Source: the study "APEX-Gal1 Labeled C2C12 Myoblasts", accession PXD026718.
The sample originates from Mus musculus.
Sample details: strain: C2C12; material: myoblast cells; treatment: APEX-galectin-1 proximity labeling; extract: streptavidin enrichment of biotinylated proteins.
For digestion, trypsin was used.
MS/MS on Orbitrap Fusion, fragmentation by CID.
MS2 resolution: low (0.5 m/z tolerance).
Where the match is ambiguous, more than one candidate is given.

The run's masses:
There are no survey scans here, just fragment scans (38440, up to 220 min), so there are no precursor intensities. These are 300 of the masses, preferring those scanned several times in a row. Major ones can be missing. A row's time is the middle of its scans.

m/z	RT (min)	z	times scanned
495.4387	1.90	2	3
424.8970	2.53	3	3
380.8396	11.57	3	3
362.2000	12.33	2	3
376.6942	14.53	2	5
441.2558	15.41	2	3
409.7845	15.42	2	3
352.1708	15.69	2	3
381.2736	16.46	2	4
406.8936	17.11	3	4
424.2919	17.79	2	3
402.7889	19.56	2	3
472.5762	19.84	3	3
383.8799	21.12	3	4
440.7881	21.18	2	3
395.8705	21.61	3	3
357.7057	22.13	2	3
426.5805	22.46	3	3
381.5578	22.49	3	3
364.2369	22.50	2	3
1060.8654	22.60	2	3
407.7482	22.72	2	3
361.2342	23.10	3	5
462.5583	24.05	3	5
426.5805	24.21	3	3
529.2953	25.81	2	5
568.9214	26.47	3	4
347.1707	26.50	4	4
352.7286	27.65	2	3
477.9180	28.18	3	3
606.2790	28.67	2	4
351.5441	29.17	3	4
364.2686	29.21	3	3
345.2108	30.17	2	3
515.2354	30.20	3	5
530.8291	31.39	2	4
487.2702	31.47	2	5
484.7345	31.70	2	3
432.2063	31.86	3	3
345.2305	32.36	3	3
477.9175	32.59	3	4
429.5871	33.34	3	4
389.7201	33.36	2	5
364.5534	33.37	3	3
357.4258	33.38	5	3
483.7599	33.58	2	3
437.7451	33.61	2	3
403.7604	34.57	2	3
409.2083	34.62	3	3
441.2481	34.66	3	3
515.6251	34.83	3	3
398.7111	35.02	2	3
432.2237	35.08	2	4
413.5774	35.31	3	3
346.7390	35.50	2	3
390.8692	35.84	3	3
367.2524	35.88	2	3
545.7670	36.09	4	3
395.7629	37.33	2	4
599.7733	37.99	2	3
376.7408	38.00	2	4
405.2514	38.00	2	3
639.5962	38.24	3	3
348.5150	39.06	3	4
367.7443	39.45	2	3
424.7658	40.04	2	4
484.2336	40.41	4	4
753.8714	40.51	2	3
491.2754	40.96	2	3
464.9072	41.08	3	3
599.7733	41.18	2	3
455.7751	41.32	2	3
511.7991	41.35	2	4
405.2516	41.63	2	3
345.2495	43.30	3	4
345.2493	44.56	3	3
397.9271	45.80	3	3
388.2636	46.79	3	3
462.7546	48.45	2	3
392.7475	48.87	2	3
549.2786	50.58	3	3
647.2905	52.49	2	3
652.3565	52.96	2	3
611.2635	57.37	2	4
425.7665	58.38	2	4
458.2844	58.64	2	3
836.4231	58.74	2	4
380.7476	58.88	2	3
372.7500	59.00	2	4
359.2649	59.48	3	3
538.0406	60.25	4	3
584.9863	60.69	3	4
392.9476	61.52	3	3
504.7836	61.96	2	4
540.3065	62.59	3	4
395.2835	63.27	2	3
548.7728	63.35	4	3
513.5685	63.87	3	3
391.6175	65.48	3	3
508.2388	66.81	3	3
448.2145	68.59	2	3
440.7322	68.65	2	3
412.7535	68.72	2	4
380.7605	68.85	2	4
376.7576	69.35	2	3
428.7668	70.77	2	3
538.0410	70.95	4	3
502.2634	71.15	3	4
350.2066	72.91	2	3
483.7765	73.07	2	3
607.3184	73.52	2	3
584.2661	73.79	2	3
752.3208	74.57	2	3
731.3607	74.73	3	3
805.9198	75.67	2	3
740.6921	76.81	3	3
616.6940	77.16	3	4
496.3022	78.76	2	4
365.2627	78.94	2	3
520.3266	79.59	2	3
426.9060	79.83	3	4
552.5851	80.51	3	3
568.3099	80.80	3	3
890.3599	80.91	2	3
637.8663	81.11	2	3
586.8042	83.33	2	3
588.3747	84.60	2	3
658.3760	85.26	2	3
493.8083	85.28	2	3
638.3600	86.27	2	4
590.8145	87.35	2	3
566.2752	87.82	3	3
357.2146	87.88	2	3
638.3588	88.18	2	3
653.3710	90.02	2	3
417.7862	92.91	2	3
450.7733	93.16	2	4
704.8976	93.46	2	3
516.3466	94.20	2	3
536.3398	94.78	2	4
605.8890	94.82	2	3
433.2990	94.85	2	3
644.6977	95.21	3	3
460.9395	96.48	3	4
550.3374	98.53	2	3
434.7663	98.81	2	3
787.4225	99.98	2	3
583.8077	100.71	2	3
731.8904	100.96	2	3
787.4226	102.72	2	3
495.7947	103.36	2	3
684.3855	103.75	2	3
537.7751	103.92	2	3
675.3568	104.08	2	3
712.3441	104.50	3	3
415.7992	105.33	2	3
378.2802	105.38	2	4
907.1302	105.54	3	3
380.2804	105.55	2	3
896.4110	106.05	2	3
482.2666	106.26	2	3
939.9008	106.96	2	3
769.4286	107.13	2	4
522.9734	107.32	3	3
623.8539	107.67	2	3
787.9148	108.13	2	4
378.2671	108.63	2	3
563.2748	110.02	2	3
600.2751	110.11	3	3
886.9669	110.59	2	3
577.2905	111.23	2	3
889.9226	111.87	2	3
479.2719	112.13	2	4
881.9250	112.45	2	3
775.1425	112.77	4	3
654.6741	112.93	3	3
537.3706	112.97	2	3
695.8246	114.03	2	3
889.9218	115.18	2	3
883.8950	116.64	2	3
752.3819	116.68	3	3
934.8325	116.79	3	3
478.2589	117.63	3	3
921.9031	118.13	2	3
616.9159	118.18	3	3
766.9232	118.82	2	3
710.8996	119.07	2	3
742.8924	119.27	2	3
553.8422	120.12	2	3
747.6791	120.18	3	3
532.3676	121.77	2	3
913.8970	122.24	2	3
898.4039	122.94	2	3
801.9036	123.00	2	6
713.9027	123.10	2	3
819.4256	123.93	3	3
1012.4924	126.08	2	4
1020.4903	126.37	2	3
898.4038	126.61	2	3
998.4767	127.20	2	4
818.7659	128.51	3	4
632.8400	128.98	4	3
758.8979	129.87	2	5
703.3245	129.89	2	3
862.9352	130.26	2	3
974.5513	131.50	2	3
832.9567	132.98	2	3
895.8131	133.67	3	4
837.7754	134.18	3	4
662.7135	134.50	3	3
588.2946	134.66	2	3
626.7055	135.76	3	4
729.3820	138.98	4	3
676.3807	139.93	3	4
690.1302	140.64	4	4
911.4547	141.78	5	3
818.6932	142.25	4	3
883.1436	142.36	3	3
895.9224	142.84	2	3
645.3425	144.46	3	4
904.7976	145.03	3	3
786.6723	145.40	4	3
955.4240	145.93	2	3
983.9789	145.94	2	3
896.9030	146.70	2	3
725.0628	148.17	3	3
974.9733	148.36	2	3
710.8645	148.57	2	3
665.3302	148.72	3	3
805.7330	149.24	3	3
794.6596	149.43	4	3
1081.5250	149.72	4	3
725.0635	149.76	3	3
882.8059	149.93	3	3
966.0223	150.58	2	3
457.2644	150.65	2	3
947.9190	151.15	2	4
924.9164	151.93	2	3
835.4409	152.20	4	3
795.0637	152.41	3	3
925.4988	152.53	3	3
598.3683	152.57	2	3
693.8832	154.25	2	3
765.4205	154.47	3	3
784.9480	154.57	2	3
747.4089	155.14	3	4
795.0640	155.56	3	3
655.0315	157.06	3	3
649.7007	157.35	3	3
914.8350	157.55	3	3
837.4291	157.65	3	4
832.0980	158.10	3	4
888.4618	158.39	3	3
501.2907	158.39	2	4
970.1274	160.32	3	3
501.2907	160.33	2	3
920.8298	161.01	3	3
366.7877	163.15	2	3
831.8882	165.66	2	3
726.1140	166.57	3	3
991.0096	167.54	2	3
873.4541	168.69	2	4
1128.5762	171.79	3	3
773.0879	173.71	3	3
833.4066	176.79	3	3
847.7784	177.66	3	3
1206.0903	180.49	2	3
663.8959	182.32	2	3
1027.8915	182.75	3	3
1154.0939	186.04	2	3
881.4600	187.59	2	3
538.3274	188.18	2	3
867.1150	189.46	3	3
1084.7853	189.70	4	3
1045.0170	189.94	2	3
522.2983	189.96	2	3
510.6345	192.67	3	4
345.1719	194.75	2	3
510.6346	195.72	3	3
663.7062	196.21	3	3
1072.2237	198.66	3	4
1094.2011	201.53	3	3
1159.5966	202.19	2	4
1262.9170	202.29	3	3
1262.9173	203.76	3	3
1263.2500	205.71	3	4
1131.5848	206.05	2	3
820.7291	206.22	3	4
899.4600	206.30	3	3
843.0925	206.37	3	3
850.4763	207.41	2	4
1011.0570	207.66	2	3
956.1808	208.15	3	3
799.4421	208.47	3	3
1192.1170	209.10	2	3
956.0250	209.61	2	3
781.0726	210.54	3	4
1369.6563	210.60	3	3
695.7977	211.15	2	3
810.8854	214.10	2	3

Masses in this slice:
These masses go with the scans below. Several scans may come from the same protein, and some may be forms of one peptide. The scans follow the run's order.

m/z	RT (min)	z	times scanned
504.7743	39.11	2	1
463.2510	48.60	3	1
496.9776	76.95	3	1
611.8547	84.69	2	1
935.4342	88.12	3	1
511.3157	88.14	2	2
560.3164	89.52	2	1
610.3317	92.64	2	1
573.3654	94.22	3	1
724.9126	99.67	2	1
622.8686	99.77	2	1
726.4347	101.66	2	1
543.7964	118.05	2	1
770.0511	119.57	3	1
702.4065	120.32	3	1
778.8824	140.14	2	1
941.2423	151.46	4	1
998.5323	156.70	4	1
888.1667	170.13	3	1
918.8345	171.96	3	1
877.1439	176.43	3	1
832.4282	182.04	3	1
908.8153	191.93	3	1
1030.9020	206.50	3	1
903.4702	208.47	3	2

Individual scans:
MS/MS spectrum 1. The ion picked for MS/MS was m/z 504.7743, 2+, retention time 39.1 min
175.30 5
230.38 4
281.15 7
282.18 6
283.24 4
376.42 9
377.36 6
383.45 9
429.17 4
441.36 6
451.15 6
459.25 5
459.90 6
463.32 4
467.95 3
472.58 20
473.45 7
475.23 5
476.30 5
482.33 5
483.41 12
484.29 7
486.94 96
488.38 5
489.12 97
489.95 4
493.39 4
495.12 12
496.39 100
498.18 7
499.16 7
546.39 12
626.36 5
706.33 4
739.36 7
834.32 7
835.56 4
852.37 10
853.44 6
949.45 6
Peptide candidates:
1. RLLYC[+57.0215]QR (prob. 0.90)
Protein: Matrix metalloproteinase-14 (Mmp14, P53690)
Annotation: 175.30: y1 | 383.45: b3 | 463.32: y3 | 546.39: b4 | 626.36: y4 | 706.33: b5 | 739.36: y5 | 852.37: y6 | 853.44: y6 M+1

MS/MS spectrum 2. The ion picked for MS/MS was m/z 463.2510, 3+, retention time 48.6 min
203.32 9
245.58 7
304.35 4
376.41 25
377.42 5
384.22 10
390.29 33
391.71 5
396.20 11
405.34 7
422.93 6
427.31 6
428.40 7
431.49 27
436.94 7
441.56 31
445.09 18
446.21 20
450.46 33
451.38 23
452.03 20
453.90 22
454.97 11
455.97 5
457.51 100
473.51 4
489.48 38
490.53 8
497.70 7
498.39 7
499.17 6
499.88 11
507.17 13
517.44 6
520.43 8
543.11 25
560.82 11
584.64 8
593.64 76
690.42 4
Peptide candidates:
1. SDTSSNHAVLK[+229.1629] (prob. 0.95)
Protein: Complement C1q tumor necrosis factor-related protein 3 (C1qtnf3, Q9ES30)
Annotation: 203.32: b2 | 376.41: y1 | 377.42: y1 M+1 | 396.20: y9 3+ | 441.56: b9-H2O 2+ | 450.46: b9 2+ | 457.51: precursor-H2O 3+ | 489.48: y2 | 490.53: y2 M+1 | 507.17: b10 2+ | 543.11: y8 2+ | 584.64: y9-H2O 2+ | 593.64: y9 2+

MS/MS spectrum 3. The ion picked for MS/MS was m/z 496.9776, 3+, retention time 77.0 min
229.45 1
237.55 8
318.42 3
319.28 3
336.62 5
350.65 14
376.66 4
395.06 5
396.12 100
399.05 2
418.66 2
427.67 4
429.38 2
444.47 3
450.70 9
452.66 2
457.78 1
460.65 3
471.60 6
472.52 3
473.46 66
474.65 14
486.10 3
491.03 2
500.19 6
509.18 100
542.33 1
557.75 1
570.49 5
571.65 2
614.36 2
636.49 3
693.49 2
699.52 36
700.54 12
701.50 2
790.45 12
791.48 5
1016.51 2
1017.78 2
Peptide candidates:
1. LK[+229.1629]VEPGYPK[+229.1629] (prob. 0.99)
Protein: Matrix metalloproteinase-14 (Mmp14, P53690)
Annotation: 237.55: y2 2+ | 350.65: b4 2+ | 396.12: y5 2+ | 399.05: b5 2+ | 427.67: b6 2+ | 460.65: y6 2+ | 471.60: b2 | 473.46: y2 | 474.65: y2 M+1 | 509.18: b7 2+ | 570.49: b3 | 571.65: b3 M+1 | 636.49: y3 | 693.49: y4 | 699.52: b4 | 700.54: b4 M+1 | 790.45: y5 | 791.48: y5 M+1 | 1016.51: b7

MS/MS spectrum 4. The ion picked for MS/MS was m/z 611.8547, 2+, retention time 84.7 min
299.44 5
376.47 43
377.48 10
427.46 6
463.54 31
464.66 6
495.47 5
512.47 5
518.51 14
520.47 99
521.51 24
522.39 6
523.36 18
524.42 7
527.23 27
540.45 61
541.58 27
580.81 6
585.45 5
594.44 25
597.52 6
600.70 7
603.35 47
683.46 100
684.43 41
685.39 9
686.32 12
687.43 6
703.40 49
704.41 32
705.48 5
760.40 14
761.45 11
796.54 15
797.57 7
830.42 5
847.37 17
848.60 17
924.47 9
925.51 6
Peptide candidates:
1. GIQQLYGSK[+229.1629] (prob. 0.99)
Protein: Matrix metalloproteinase-14 (Mmp14, P53690)
Annotation: 299.44: b3 | 376.47: y1 | 377.48: y1 M+1 | 427.46: b4 | 463.54: y2 | 464.66: y2 M+1 | 512.47: a5 | 520.47: y3 | 521.51: y3 M+1 | 523.36: b5-NH3 | 524.42: b5-NH3 M+1 | 527.23: y7 2+ | 540.45: b5 | 541.58: b5 M+1 | 683.46: y4 | 684.43: y4 M+1 | 686.32: b6-NH3 | 687.43: b6-NH3 M+1 | 703.40: b6 | 760.40: b7 | 796.54: y5 | 797.57: y5 M+1 | 830.42: b8-NH3 | 847.37: b8 | 924.47: y6 | 925.51: y6 M+1

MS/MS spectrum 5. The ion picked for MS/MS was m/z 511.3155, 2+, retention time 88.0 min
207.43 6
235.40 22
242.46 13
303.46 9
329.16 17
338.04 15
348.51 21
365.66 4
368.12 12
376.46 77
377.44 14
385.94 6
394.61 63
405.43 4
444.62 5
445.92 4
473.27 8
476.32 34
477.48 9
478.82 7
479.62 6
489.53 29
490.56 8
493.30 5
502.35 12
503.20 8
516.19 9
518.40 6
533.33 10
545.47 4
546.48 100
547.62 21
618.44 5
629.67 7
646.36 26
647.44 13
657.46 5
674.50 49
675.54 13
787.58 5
Peptide candidates:
1. YAIQGLK[+229.1629] (prob. 0.98)
Protein: Matrix metalloproteinase-14 (Mmp14, P53690)
Annotation: 235.40: b2 | 338.04: y4 2+ | 348.51: b3 | 376.46: y1 | 377.44: y1 M+1 | 394.61: y5 2+ | 476.32: b4 | 477.48: b4 M+1 | 489.53: y2 | 490.56: y2 M+1 | 502.35: precursor-H2O 2+ | 516.19: b5-NH3 | 533.33: b5 | 546.48: y3 | 547.62: y3 M+1 | 618.44: a6 | 646.36: b6 | 647.44: b6 M+1 | 657.46: y4-NH3 | 674.50: y4 | 675.54: y4 M+1 | 787.58: y5

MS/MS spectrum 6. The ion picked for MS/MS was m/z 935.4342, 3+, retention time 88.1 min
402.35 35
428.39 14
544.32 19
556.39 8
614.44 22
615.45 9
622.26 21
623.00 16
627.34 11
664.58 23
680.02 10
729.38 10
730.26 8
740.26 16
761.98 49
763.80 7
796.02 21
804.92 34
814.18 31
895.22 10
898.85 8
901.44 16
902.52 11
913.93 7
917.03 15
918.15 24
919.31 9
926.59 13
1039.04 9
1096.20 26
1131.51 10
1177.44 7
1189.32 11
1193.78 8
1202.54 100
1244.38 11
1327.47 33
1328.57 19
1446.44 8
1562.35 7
Peptide candidates:
1. [+229.1629]-GDPGPSGPP[+15.9949]GIPGDDGERGDDGEVGPR (prob. 0.30)
Protein: Collagen alpha-1(V) chain (Col5a1, O88207), if the peptide is right
Annotation: 402.35: b2 | 428.39: y4 | 556.39: b4 | 614.44: y6 | 615.45: y6 M+1 | 680.02: y13 2+ | 729.38: y7 | 814.18: y16 2+ | 901.44: y9 | 902.52: y9 M+1 | 1096.20: b21 2+ | 1189.32: b23 2+ | 1202.54: y25 2+

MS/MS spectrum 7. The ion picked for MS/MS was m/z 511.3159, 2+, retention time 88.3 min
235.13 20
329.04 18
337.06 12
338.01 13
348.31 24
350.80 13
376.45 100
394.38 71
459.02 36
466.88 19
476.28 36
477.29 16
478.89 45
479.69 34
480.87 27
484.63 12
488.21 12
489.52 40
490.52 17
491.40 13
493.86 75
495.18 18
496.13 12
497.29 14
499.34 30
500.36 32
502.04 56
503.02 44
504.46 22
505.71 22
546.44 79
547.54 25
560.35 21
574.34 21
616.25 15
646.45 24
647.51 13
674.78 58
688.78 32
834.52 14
Same precursor as scan 5 and at about the same time. Recurring here: that scan's b4, b6, y1, y2, y3, y4, y4 2+ and y5 2+.
Peptide candidates:
1. YAIQGLK[+229.1629] (prob. 0.95)
Protein: Matrix metalloproteinase-14 (Mmp14, P53690)
Annotation: 235.13: b2 | 338.01: y4 2+ | 348.31: b3 | 376.45: y1 | 394.38: y5 2+ | 476.28: b4 | 477.29: b4 M+1 | 489.52: y2 | 490.52: y2 M+1 | 502.04: precursor-H2O 2+ | 546.44: y3 | 547.54: y3 M+1 | 646.45: b6 | 647.51: b6 M+1 | 674.78: y4

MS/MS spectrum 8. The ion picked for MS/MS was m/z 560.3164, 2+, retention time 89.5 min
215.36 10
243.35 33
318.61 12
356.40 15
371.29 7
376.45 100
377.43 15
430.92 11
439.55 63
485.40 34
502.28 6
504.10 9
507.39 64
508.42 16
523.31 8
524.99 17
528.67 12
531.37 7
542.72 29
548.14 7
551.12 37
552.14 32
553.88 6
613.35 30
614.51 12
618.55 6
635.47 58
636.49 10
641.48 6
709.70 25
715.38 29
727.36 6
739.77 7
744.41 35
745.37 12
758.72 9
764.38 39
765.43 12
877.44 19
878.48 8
Peptide candidates:
1. LEIEQMK[+229.1629] (prob. 0.99)
Protein: Collagen alpha-1(V) chain (Col5a1, O88207)
Annotation: 215.36: a2 | 243.35: b2 | 356.40: b3 | 376.45: y1 | 377.43: y1 M+1 | 439.55: y5 2+ | 485.40: b4 | 504.10: y6 2+ | 507.39: y2 | 508.42: y2 M+1 | 551.12: precursor-H2O 2+ | 613.35: b5 | 614.51: b5 M+1 | 618.55: y3-NH3 | 635.47: y3 | 636.49: y3 M+1 | 727.36: b6-NH3 | 744.41: b6 | 745.37: b6 M+1 | 764.38: y4 | 765.43: y4 M+1 | 877.44: y5 | 878.48: y5 M+1

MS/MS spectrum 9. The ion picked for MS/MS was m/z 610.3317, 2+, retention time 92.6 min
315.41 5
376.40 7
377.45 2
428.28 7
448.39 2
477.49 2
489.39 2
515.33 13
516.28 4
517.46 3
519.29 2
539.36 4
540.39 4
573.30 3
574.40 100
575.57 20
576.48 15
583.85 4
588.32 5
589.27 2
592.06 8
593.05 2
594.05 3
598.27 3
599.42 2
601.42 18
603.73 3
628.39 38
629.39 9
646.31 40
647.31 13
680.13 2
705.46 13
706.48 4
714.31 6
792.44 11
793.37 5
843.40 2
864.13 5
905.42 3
Peptide candidates:
1. DAQLSMPTK[+229.1629] (prob. 0.99)
Protein: Collagen alpha-1(V) chain (Col5a1, O88207)
Annotation: 376.40: y1 | 377.45: y1 M+1 | 428.28: b4 | 477.49: y2 | 515.33: b5 | 516.28: b5 M+1 | 574.40: y3 | 575.57: y3 M+1 | 601.42: precursor-H2O 2+ | 628.39: b6-H2O | 629.39: b6-H2O M+1 | 646.31: b6 | 647.31: b6 M+1 | 705.46: y4 | 706.48: y4 M+1 | 792.44: y5 | 793.37: y5 M+1

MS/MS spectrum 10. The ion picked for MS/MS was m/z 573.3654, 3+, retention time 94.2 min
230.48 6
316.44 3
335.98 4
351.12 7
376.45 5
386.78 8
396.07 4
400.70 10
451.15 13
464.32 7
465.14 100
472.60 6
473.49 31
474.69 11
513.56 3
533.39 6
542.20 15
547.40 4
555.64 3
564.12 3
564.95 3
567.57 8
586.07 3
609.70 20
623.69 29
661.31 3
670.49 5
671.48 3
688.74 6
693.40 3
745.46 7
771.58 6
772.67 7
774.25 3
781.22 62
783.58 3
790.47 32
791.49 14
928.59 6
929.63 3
Against scan 3, this peptide measures about 229.16 Da heavier. Recurring here: scan 3's y2, y4, y5 and y5 2+. Moved by the same mass, divided by the ion's charge: that scan's b4 to 928.59, b4 2+ to 465.14, b5 2+ to 513.56, b6 2+ to 542.20, b7 2+ to 623.69.
Peptide candidates:
1. [+229.1629]-LK[+229.1629]VEPGYPK[+229.1629] (prob. 0.99)
Protein: Matrix metalloproteinase-14 (Mmp14, P53690)
Annotation: 376.45: y1 | 396.07: y5 2+ | 400.70: b3 2+ | 465.14: b4 2+ | 473.49: y2 | 474.69: y2 M+1 | 513.56: b5 2+ | 542.20: b6 2+ | 567.57: precursor-H2O 3+ | 623.69: b7 2+ | 688.74: y8 2+ | 693.40: y4 | 771.58: a3 | 790.47: y5 | 791.49: y5 M+1 | 928.59: b4 | 929.63: b4 M+1

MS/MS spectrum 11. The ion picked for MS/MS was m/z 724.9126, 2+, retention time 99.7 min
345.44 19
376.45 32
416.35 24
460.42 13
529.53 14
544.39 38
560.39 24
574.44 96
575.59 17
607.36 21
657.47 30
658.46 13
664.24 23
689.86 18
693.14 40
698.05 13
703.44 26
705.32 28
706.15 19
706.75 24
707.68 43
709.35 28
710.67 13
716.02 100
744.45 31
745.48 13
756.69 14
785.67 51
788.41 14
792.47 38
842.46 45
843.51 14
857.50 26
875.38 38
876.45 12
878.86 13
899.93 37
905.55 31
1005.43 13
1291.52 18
Relative to scan 9, this peptide measures about 229.16 Da heavier. Shared peaks include scan 9's y1, y3 and y5. Moved by the same mass: that scan's b4 to 657.47, b5 to 744.45, b6 to 875.38.
Peptide candidates:
1. [+229.1629]-DAQLSMPTK[+229.1629] (prob. 0.99)
Protein: Collagen alpha-1(V) chain (Col5a1, O88207)
Annotation: 376.45: y1 | 416.35: b2 | 460.42: y2-NH3 | 544.39: b3 | 574.44: y3 | 575.59: y3 M+1 | 657.47: b4 | 658.46: b4 M+1 | 716.02: precursor-H2O 2+ | 744.45: b5 | 745.48: b5 M+1 | 792.47: y5 | 857.50: b6-H2O | 875.38: b6 | 876.45: b6 M+1 | 905.55: y6

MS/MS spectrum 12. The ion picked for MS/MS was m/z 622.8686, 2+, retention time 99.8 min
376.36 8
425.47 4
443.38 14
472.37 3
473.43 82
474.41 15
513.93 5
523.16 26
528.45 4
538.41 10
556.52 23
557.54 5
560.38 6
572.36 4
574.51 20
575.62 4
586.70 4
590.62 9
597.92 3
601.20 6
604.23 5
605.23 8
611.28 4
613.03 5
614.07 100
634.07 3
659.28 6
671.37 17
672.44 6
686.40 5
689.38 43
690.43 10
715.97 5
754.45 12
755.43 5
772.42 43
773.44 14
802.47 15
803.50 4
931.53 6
Peptide candidates:
1. TVLEIDTPK[+229.1629] (prob. 0.99)
Protein: Collagen alpha-1(V) chain (Col5a1, O88207)
Annotation: 376.36: y1 | 443.38: b4 | 473.43: y2 | 474.41: y2 M+1 | 523.16: y7 2+ | 538.41: b5-H2O | 556.52: b5 | 572.36: y8 2+ | 574.51: y3 | 575.62: y3 M+1 | 614.07: precursor-H2O 2+ | 671.37: b6 | 689.38: y4 | 690.43: y4 M+1 | 754.45: b7-H2O | 755.43: b7-H2O M+1 | 772.42: b7 | 773.44: b7 M+1 | 802.47: y5 | 803.50: y5 M+1 | 931.53: y6

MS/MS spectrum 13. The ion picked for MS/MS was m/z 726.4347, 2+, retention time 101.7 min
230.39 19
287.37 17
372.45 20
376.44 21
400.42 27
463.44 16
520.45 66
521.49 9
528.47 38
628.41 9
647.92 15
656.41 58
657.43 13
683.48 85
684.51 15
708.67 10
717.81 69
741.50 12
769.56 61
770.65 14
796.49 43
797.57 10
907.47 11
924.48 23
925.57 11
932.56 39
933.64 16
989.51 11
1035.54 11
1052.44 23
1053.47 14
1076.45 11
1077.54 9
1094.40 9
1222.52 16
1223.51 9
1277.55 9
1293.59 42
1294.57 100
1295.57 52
Relative to scan 4, this peptide measures about 229.16 Da heavier. Shared peaks include that scan's y1, y2, y3, y4, y5 and y6. Moved by the same mass: that scan's b3 to 528.47, b4 to 656.41, b5 to 769.56, b6 to 932.56, b7 to 989.51.
Peptide candidates:
1. [+229.1629]-GIQQLYGSK[+229.1629] (prob. 0.99)
Protein: Matrix metalloproteinase-14 (Mmp14, P53690)
Annotation: 287.37: b1 | 372.45: a2 | 376.44: y1 | 400.42: b2 | 463.44: y2 | 520.45: y3 | 521.49: y3 M+1 | 528.47: b3 | 656.41: b4 | 657.43: b4 M+1 | 683.48: y4 | 684.51: y4 M+1 | 717.81: precursor-H2O 2+ | 769.56: b5 | 770.65: b5 M+1 | 796.49: y5 | 797.57: y5 M+1 | 924.48: y6 | 925.57: y6 M+1 | 932.56: b6 | 933.64: b6 M+1 | 989.51: b7 | 1052.44: y7 | 1053.47: y7 M+1 | 1076.45: b8 | 1077.54: b8 M+1

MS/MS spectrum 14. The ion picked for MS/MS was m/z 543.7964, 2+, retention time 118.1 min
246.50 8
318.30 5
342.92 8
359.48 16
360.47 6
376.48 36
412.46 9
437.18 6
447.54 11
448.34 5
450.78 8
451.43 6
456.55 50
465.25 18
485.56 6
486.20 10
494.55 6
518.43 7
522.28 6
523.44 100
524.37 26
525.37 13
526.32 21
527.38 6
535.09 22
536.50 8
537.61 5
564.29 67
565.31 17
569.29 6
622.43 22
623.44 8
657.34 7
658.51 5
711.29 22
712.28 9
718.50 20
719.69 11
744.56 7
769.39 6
Peptide candidates:
1. GEMFVFK[+229.1629] (prob. 0.98)
Protein: Matrix metalloproteinase-14 (Mmp14, P53690) (or a close relative)
Annotation: 318.30: b3 | 376.48: y1 | 437.18: a4 | 450.78: y5 2+ | 465.25: b4 | 523.44: y2 | 524.37: y2 M+1 | 535.09: precursor-H2O 2+ | 564.29: b5 | 565.31: b5 M+1 | 622.43: y3 | 623.44: y3 M+1 | 711.29: b6 | 712.28: b6 M+1

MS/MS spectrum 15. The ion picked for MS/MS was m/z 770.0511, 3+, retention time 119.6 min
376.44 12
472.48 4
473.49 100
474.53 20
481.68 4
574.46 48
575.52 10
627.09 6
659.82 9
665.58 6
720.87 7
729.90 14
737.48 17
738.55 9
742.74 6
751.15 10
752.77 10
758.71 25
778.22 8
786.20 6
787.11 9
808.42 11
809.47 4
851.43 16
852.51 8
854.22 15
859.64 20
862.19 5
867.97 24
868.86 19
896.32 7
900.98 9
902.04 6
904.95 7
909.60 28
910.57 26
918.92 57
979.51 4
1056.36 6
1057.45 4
Peptide candidates:
1. WQHNEITFC[+57.0215]IQNYTPK[+229.1629] (prob. 0.99)
Protein: Matrix metalloproteinase-14 (Mmp14, P53690)
Annotation: 376.44: y1 | 473.49: y2 | 474.53: y2 M+1 | 574.46: y3 | 575.52: y3 M+1 | 627.09: y8 2+ | 737.48: y4 | 738.55: y4 M+1 | 751.15: y10 2+ | 808.42: b6 | 809.47: b6 M+1 | 851.43: y5 | 852.51: y5 M+1 | 867.97: b13 2+ | 909.60: b7 or b14-H2O 2+ | 979.51: y6

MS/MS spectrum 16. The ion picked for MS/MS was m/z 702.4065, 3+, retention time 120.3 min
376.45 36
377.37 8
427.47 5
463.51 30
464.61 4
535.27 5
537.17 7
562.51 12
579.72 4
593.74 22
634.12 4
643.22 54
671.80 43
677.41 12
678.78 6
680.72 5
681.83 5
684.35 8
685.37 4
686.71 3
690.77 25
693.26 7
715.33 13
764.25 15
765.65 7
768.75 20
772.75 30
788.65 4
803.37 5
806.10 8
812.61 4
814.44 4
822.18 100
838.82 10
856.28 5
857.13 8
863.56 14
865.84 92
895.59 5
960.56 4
Peptide candidates:
1. K[+229.1629]ADIGVAMGIVGSDVSK[+229.1629] (prob. 0.90)
Protein: Sodium/potassium-transporting ATPase subunit alpha-1 (Atp1a1, Q8VDN2)
Annotation: 376.45: y1 | 377.37: y1 M+1 | 463.51: y2 | 464.61: y2 M+1 | 562.51: y3 | 593.74: b10 2+ | 643.22: b11 2+ | 671.80: b12 2+ | 677.41: y4 | 715.33: b13 2+ | 772.75: b14 2+ | 822.18: b15 2+ | 865.84: b16 2+

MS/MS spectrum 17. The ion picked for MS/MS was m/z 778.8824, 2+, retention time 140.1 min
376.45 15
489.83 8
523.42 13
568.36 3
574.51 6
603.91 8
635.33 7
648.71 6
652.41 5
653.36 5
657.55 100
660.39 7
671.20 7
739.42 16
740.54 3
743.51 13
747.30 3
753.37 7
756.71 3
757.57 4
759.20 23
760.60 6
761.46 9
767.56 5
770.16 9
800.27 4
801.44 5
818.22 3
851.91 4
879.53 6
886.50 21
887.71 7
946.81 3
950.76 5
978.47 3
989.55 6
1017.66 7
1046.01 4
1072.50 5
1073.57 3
Peptide candidates:
1. ENPGSWFSEFK[+229.1629] (prob. 0.99)
Protein: Collagen alpha-1(V) chain (Col5a1, O88207)
Annotation: 376.45: y1 | 523.42: y2 | 635.33: y3-NH3 | 652.41: y3 | 657.55: y9 2+ | 671.20: b6 | 739.42: y4 | 740.54: y4 M+1 | 770.16: precursor-H2O 2+ | 800.27: b7-H2O | 801.44: b7-NH3 | 818.22: b7 | 886.50: y5 | 1072.50: y6 | 1073.57: y6 M+1

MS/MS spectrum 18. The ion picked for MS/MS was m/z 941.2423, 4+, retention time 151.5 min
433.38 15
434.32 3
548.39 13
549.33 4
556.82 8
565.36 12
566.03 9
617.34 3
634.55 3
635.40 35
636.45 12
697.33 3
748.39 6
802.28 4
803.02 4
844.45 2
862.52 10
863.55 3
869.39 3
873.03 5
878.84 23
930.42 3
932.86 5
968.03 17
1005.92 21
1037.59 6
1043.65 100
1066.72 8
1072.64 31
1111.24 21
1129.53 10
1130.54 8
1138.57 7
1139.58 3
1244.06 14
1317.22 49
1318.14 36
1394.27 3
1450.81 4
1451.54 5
Peptide candidates:
1. SPVFLYEDHTGK[+229.1629]PGPEEYPLFPGINLSDGK[+229.1629] (prob. 0.90)
Protein: Collagen alpha-1(V) chain (Col5a1, O88207)
Annotation: 433.38: y2 | 434.32: y2 M+1 | 548.39: y3 | 549.33: y3 M+1 | 565.36: y9 2+ | 617.34: y4-H2O | 635.40: y4 | 636.45: y4 M+1 | 748.39: y5 | 844.45: y6-H2O | 862.52: y6 | 863.55: y6 M+1 | 878.84: b21 3+ | 1005.92: b25 3+ | 1043.65: b26 3+ | 1072.64: b27 3+ | 1129.53: y9 or b18-H2O 2+ | 1138.57: b18 2+ | 1244.06: b20 2+ | 1317.22: b21 2+ | 1394.27: b23 2+ | 1450.81: b24 2+

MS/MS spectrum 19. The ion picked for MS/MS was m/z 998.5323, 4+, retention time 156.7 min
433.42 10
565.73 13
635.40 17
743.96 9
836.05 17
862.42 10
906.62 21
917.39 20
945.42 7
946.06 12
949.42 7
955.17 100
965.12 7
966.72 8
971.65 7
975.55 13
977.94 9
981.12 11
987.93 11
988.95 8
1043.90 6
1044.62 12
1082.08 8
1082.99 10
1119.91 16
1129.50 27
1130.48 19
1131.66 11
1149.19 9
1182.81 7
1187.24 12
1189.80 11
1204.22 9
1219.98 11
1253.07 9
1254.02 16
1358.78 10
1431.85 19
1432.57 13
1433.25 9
Compared with scan 18, this peptide measures about 229.16 Da heavier. Recurring here: that scan's y2, y4 and y6. Shifted by that mass, divided by the ion's charge: that scan's b18 2+ to 1253.07, b21 2+ to 1431.85, b25 3+ to 1082.08, b26 3+ to 1119.91.
Peptide candidates:
1. [+229.1629]-SPVFLYEDHTGK[+229.1629]PGPEEYPLFPGINLSDGK[+229.1629] (prob. 0.90)
Protein: Collagen alpha-1(V) chain (Col5a1, O88207)
Annotation: 433.42: y2 | 635.40: y4 | 743.96: y12 2+ | 836.05: b18 3+ | 862.42: y6 | 917.39: b12 2+ | 945.42: y15-H2O 2+ | 975.55: y7 | 1043.90: b24 3+ | 1082.08: b25 3+ | 1119.91: b26 3+ | 1129.50: y9 | 1130.48: y9 M+1 | 1253.07: b18 2+ | 1431.85: b21 2+

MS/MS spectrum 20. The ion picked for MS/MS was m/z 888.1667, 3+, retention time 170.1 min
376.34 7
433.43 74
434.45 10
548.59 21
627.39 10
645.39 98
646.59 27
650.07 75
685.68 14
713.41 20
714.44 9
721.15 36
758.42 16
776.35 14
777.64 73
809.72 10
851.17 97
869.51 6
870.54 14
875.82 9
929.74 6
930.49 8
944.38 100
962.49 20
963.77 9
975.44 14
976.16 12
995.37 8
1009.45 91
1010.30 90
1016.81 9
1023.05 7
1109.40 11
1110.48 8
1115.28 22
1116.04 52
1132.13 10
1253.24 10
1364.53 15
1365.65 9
Peptide candidates:
1. [+229.1629]-GLPTDK[+229.1629]IDAALFWMPN[+0.9840]GK[+229.1629] (prob. 0.98)
Protein: Matrix metalloproteinase-14 (Mmp14, P53690)
Annotation: 376.34: y1 | 433.43: y2 | 434.45: y2 M+1 | 627.39: y4-H2O | 645.39: y4 | 650.07: b8 2+ | 685.68: b9 2+ | 713.41: b5 | 714.44: b5 M+1 | 721.15: b10 2+ | 758.42: y5-H2O | 776.35: y5 | 777.64: b11 2+ | 851.17: b12 2+ | 944.38: b13 2+ | 962.49: y6 | 975.44: y13 2+ | 1009.45: b14 2+ | 1109.40: y7 | 1110.48: y7 M+1 | 1116.04: b16 2+ | 1132.13: y16 2+ | 1364.53: y10 | 1365.65: y10 M+1

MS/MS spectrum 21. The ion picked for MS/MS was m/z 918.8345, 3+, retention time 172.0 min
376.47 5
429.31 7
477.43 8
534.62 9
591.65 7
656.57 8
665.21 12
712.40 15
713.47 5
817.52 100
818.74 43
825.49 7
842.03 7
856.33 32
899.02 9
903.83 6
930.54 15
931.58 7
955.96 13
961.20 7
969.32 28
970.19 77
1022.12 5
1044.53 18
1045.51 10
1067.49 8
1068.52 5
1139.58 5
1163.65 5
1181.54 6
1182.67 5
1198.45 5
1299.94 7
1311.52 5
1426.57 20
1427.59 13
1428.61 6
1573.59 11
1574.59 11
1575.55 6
Peptide candidates:
1. [+229.1629]-AQPADLLEMLDFHNLPSGVTK[+229.1629] (prob. 0.99)
Protein: Collagen alpha-1(V) chain (Col5a1, O88207)
Annotation: 376.47: y1 | 429.31: b2 | 477.43: y2 | 534.62: b8 2+ | 591.65: y9 2+ | 665.21: y10 2+ | 712.40: b5 | 713.47: b5 M+1 | 817.52: y6 | 825.49: b6 | 856.33: b13 2+ | 903.83: b14-H2O 2+ | 930.54: y7 | 931.58: y7 M+1 | 969.32: b15 2+ | 1022.12: y16 2+ | 1044.53: y8 | 1045.51: y8 M+1 | 1067.49: b8 | 1068.52: b8 M+1 | 1139.58: b19 2+ | 1198.45: b9 | 1426.57: b11 | 1427.59: b11 M+1 | 1573.59: b12 | 1574.59: b12 M+1

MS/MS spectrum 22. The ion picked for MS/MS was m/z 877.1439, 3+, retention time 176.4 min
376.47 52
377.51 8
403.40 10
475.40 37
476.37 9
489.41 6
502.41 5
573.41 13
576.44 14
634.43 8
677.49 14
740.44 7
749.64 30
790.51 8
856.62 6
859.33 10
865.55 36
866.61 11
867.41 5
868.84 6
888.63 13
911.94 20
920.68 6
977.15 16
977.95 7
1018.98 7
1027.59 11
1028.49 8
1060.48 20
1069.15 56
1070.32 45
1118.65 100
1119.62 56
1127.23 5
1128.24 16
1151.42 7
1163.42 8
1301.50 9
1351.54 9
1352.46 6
Peptide candidates:
1. [+229.1629]-QLYPESGFPEDFSILTTVK[+229.1629] (prob. 0.90)
Protein: Collagen alpha-1(V) chain (Col5a1, O88207)
Annotation: 376.47: y1 | 377.51: y1 M+1 | 475.40: y2 | 476.37: y2 M+1 | 576.44: y3 | 634.43: b3 | 677.49: y4 | 790.51: y5 | 911.94: b14-H2O 2+ or b14-NH3 2+ | 920.68: b14 2+ | 977.15: b15 2+ | 1027.59: b16 2+ | 1069.15: b17-H2O 2+ | 1118.65: b18-H2O 2+

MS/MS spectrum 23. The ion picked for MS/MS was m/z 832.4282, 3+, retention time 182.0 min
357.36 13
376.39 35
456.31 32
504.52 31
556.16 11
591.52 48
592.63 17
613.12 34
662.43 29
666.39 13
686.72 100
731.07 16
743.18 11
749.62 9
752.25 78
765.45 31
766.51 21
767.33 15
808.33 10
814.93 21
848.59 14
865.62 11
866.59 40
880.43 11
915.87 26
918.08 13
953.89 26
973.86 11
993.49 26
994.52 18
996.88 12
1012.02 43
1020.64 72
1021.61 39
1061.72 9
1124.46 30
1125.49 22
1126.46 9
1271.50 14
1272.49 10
Peptide candidates:
1. VEQVPIVDIMFNDFGEASQK[+229.1629] (prob. 0.99)
Protein: Collagen alpha-1(V) chain (Col5a1, O88207)
Annotation: 357.36: b3 | 376.39: y1 | 456.31: b4 | 504.52: y2 | 556.16: y8 2+ | 591.52: y3 | 592.63: y3 M+1 | 613.12: y9 2+ | 662.43: y4 | 666.39: b6 | 686.72: y10 2+ | 752.25: y11 2+ | 765.45: b7 | 808.33: y12 2+ | 848.59: y6 | 880.43: b8 | 915.87: y14 2+ | 993.49: b9 | 994.52: b9 M+1 | 996.88: b18 2+ | 1020.64: y16 2+ | 1124.46: b10 | 1125.49: b10 M+1 | 1271.50: b11 | 1272.49: b11 M+1

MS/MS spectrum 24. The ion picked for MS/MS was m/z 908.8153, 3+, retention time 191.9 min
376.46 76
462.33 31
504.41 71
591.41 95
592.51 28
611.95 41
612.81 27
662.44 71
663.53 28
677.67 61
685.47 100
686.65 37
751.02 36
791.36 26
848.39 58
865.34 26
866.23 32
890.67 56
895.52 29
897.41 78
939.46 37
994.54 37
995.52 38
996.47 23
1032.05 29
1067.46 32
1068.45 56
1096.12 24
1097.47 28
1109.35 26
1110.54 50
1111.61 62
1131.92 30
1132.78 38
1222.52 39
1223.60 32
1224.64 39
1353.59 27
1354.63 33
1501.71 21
Against scan 23, this peptide measures about 229.16 Da heavier. The peaks in common include scan 23's y1, y2, y3, y4 and y6. Moved by the same mass: that scan's b4 to 685.47, b6 to 895.52, b7 to 994.54.
Peptide candidates:
1. [+229.1629]-VEQVPIVDIMFNDFGEASQK[+229.1629] (prob. 0.99)
Protein: Collagen alpha-1(V) chain (Col5a1, O88207)
Annotation: 376.46: y1 | 504.41: y2 | 591.41: y3 | 592.51: y3 M+1 | 662.44: y4 | 663.53: y4 M+1 | 677.67: b10 2+ | 685.47: b4 | 751.02: b11 2+ | 791.36: y5 | 848.39: y6 | 866.23: y13 2+ | 895.52: b6 | 939.46: b14 2+ | 994.54: b7 | 995.52: y7 | 996.47: y7 M+1 | 1032.05: b16 2+ | 1067.46: b17 2+ | 1110.54: y8 | 1224.64: y9

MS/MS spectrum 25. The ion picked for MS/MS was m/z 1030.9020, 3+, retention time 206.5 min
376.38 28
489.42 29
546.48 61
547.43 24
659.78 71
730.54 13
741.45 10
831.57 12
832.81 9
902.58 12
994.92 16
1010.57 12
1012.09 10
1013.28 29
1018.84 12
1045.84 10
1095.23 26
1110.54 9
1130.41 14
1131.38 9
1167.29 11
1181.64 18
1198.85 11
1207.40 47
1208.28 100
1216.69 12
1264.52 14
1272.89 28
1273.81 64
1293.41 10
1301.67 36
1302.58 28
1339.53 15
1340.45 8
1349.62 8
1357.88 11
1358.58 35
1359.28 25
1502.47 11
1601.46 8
Peptide candidates:
1. SGDAPITVQQLGTAYVSATTGAVATALGLK[+229.1629] (prob. 0.90)
Protein: Sideroflexin-3 (Sfxn3, Q91V61)
Annotation: 376.38: y1 | 489.42: y2 | 546.48: y3 | 547.43: y3 M+1 | 730.54: y5 | 741.45: b8 | 831.57: y6 | 902.58: y7 | 1045.84: b22 2+ | 1095.23: b23 2+ | 1110.54: b11 | 1216.69: b26 2+ | 1301.67: b28 2+ | 1358.58: b29 2+ | 1502.47: y29 2+

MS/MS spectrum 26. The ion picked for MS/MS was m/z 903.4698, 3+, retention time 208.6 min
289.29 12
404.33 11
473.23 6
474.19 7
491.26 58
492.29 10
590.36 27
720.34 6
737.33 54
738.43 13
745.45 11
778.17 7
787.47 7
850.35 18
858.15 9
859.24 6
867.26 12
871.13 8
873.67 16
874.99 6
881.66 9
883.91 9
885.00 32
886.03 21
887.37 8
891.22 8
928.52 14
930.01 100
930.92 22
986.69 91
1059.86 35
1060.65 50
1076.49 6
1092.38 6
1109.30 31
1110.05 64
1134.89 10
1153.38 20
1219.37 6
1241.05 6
Peptide candidates:
1. [+229.1629]-ILDDEIFEGDIQQLLFVSDNR (prob. 0.90)
Protein: Collagen alpha-1(V) chain (Col5a1, O88207)
Annotation: 289.29: y2 | 404.33: y3 | 473.23: y4-H2O | 474.19: y4-NH3 | 491.26: y4 | 492.29: y4 M+1 | 590.36: y5 | 720.34: y6-NH3 | 737.33: y6 | 738.43: y6 M+1 | 745.45: b11 2+ | 787.47: a5 | 850.35: y7 | 873.67: b13 2+ | 891.22: y15 2+ | 928.52: b6 | 930.01: b14 2+ | 986.69: b15 2+ | 1059.86: b16 2+ | 1110.05: b17 2+ | 1153.38: b18 2+

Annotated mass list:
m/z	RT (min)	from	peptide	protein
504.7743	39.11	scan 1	RLLYC[+57.0215]QR	Mmp14
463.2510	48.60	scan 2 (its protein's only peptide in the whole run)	SDTSSNHAVLK[+229.1629]	C1qtnf3 (rests on one peptide)
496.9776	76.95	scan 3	LK[+229.1629]VEPGYPK[+229.1629]	Mmp14
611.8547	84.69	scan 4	GIQQLYGSK[+229.1629]	Mmp14
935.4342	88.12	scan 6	[+229.1629]-GDPGPSGPP[+15.9949]GIPGDDGERGDDGEVGPR (only a guess)	Col5a1, if the peptide is right
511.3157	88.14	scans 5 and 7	YAIQGLK[+229.1629]	Mmp14
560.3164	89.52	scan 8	LEIEQMK[+229.1629]	Col5a1
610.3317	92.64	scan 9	DAQLSMPTK[+229.1629]	Col5a1
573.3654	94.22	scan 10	[+229.1629]-LK[+229.1629]VEPGYPK[+229.1629]	Mmp14
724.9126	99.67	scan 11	[+229.1629]-DAQLSMPTK[+229.1629]	Col5a1
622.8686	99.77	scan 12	TVLEIDTPK[+229.1629]	Col5a1
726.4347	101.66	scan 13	[+229.1629]-GIQQLYGSK[+229.1629]	Mmp14
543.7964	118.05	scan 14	GEMFVFK[+229.1629]	Mmp14 (or a close relative)
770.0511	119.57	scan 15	WQHNEITFC[+57.0215]IQNYTPK[+229.1629]	Mmp14
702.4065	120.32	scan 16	K[+229.1629]ADIGVAMGIVGSDVSK[+229.1629]	Atp1a1
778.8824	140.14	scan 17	ENPGSWFSEFK[+229.1629]	Col5a1
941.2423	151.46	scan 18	SPVFLYEDHTGK[+229.1629]PGPEEYPLFPGINLSDGK[+229.1629]	Col5a1
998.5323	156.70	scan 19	[+229.1629]-SPVFLYEDHTGK[+229.1629]PGPEEYPLFPGINLSDGK[+229.1629]	Col5a1
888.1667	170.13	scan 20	[+229.1629]-GLPTDK[+229.1629]IDAALFWMPN[+0.9840]GK[+229.1629]	Mmp14
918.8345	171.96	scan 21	[+229.1629]-AQPADLLEMLDFHNLPSGVTK[+229.1629]	Col5a1
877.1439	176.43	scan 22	[+229.1629]-QLYPESGFPEDFSILTTVK[+229.1629]	Col5a1
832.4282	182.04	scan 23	VEQVPIVDIMFNDFGEASQK[+229.1629]	Col5a1
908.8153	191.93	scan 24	[+229.1629]-VEQVPIVDIMFNDFGEASQK[+229.1629]	Col5a1
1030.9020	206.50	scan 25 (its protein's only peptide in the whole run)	SGDAPITVQQLGTAYVSATTGAVATALGLK[+229.1629]	Sfxn3 (rests on one peptide)
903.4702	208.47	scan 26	[+229.1629]-ILDDEIFEGDIQQLLFVSDNR	Col5a1

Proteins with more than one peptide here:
- Scans 1, 3, 4, 5, 7, 10, 13, 14, 15 and 20: 7 peptides of Matrix metalloproteinase-14 (Mmp14, P53690). These scans cover residues 112-134, 278-286, 331-337, 409-426, 491-499 and 570-576 of its 582 residues. 1 of the peptides could also come from a close relative.
- Scans 8, 9, 11, 12, 17, 18, 19, 21, 22, 23, 24 and 26: 9 peptides of Collagen alpha-1(V) chain (Col5a1, O88207). These scans cover residues 37-57, 80-107, 135-164, 211-231, 1620-1626, 1698-1708 and 1798-1826 of its 1838 residues. Scan 6 may belong here too.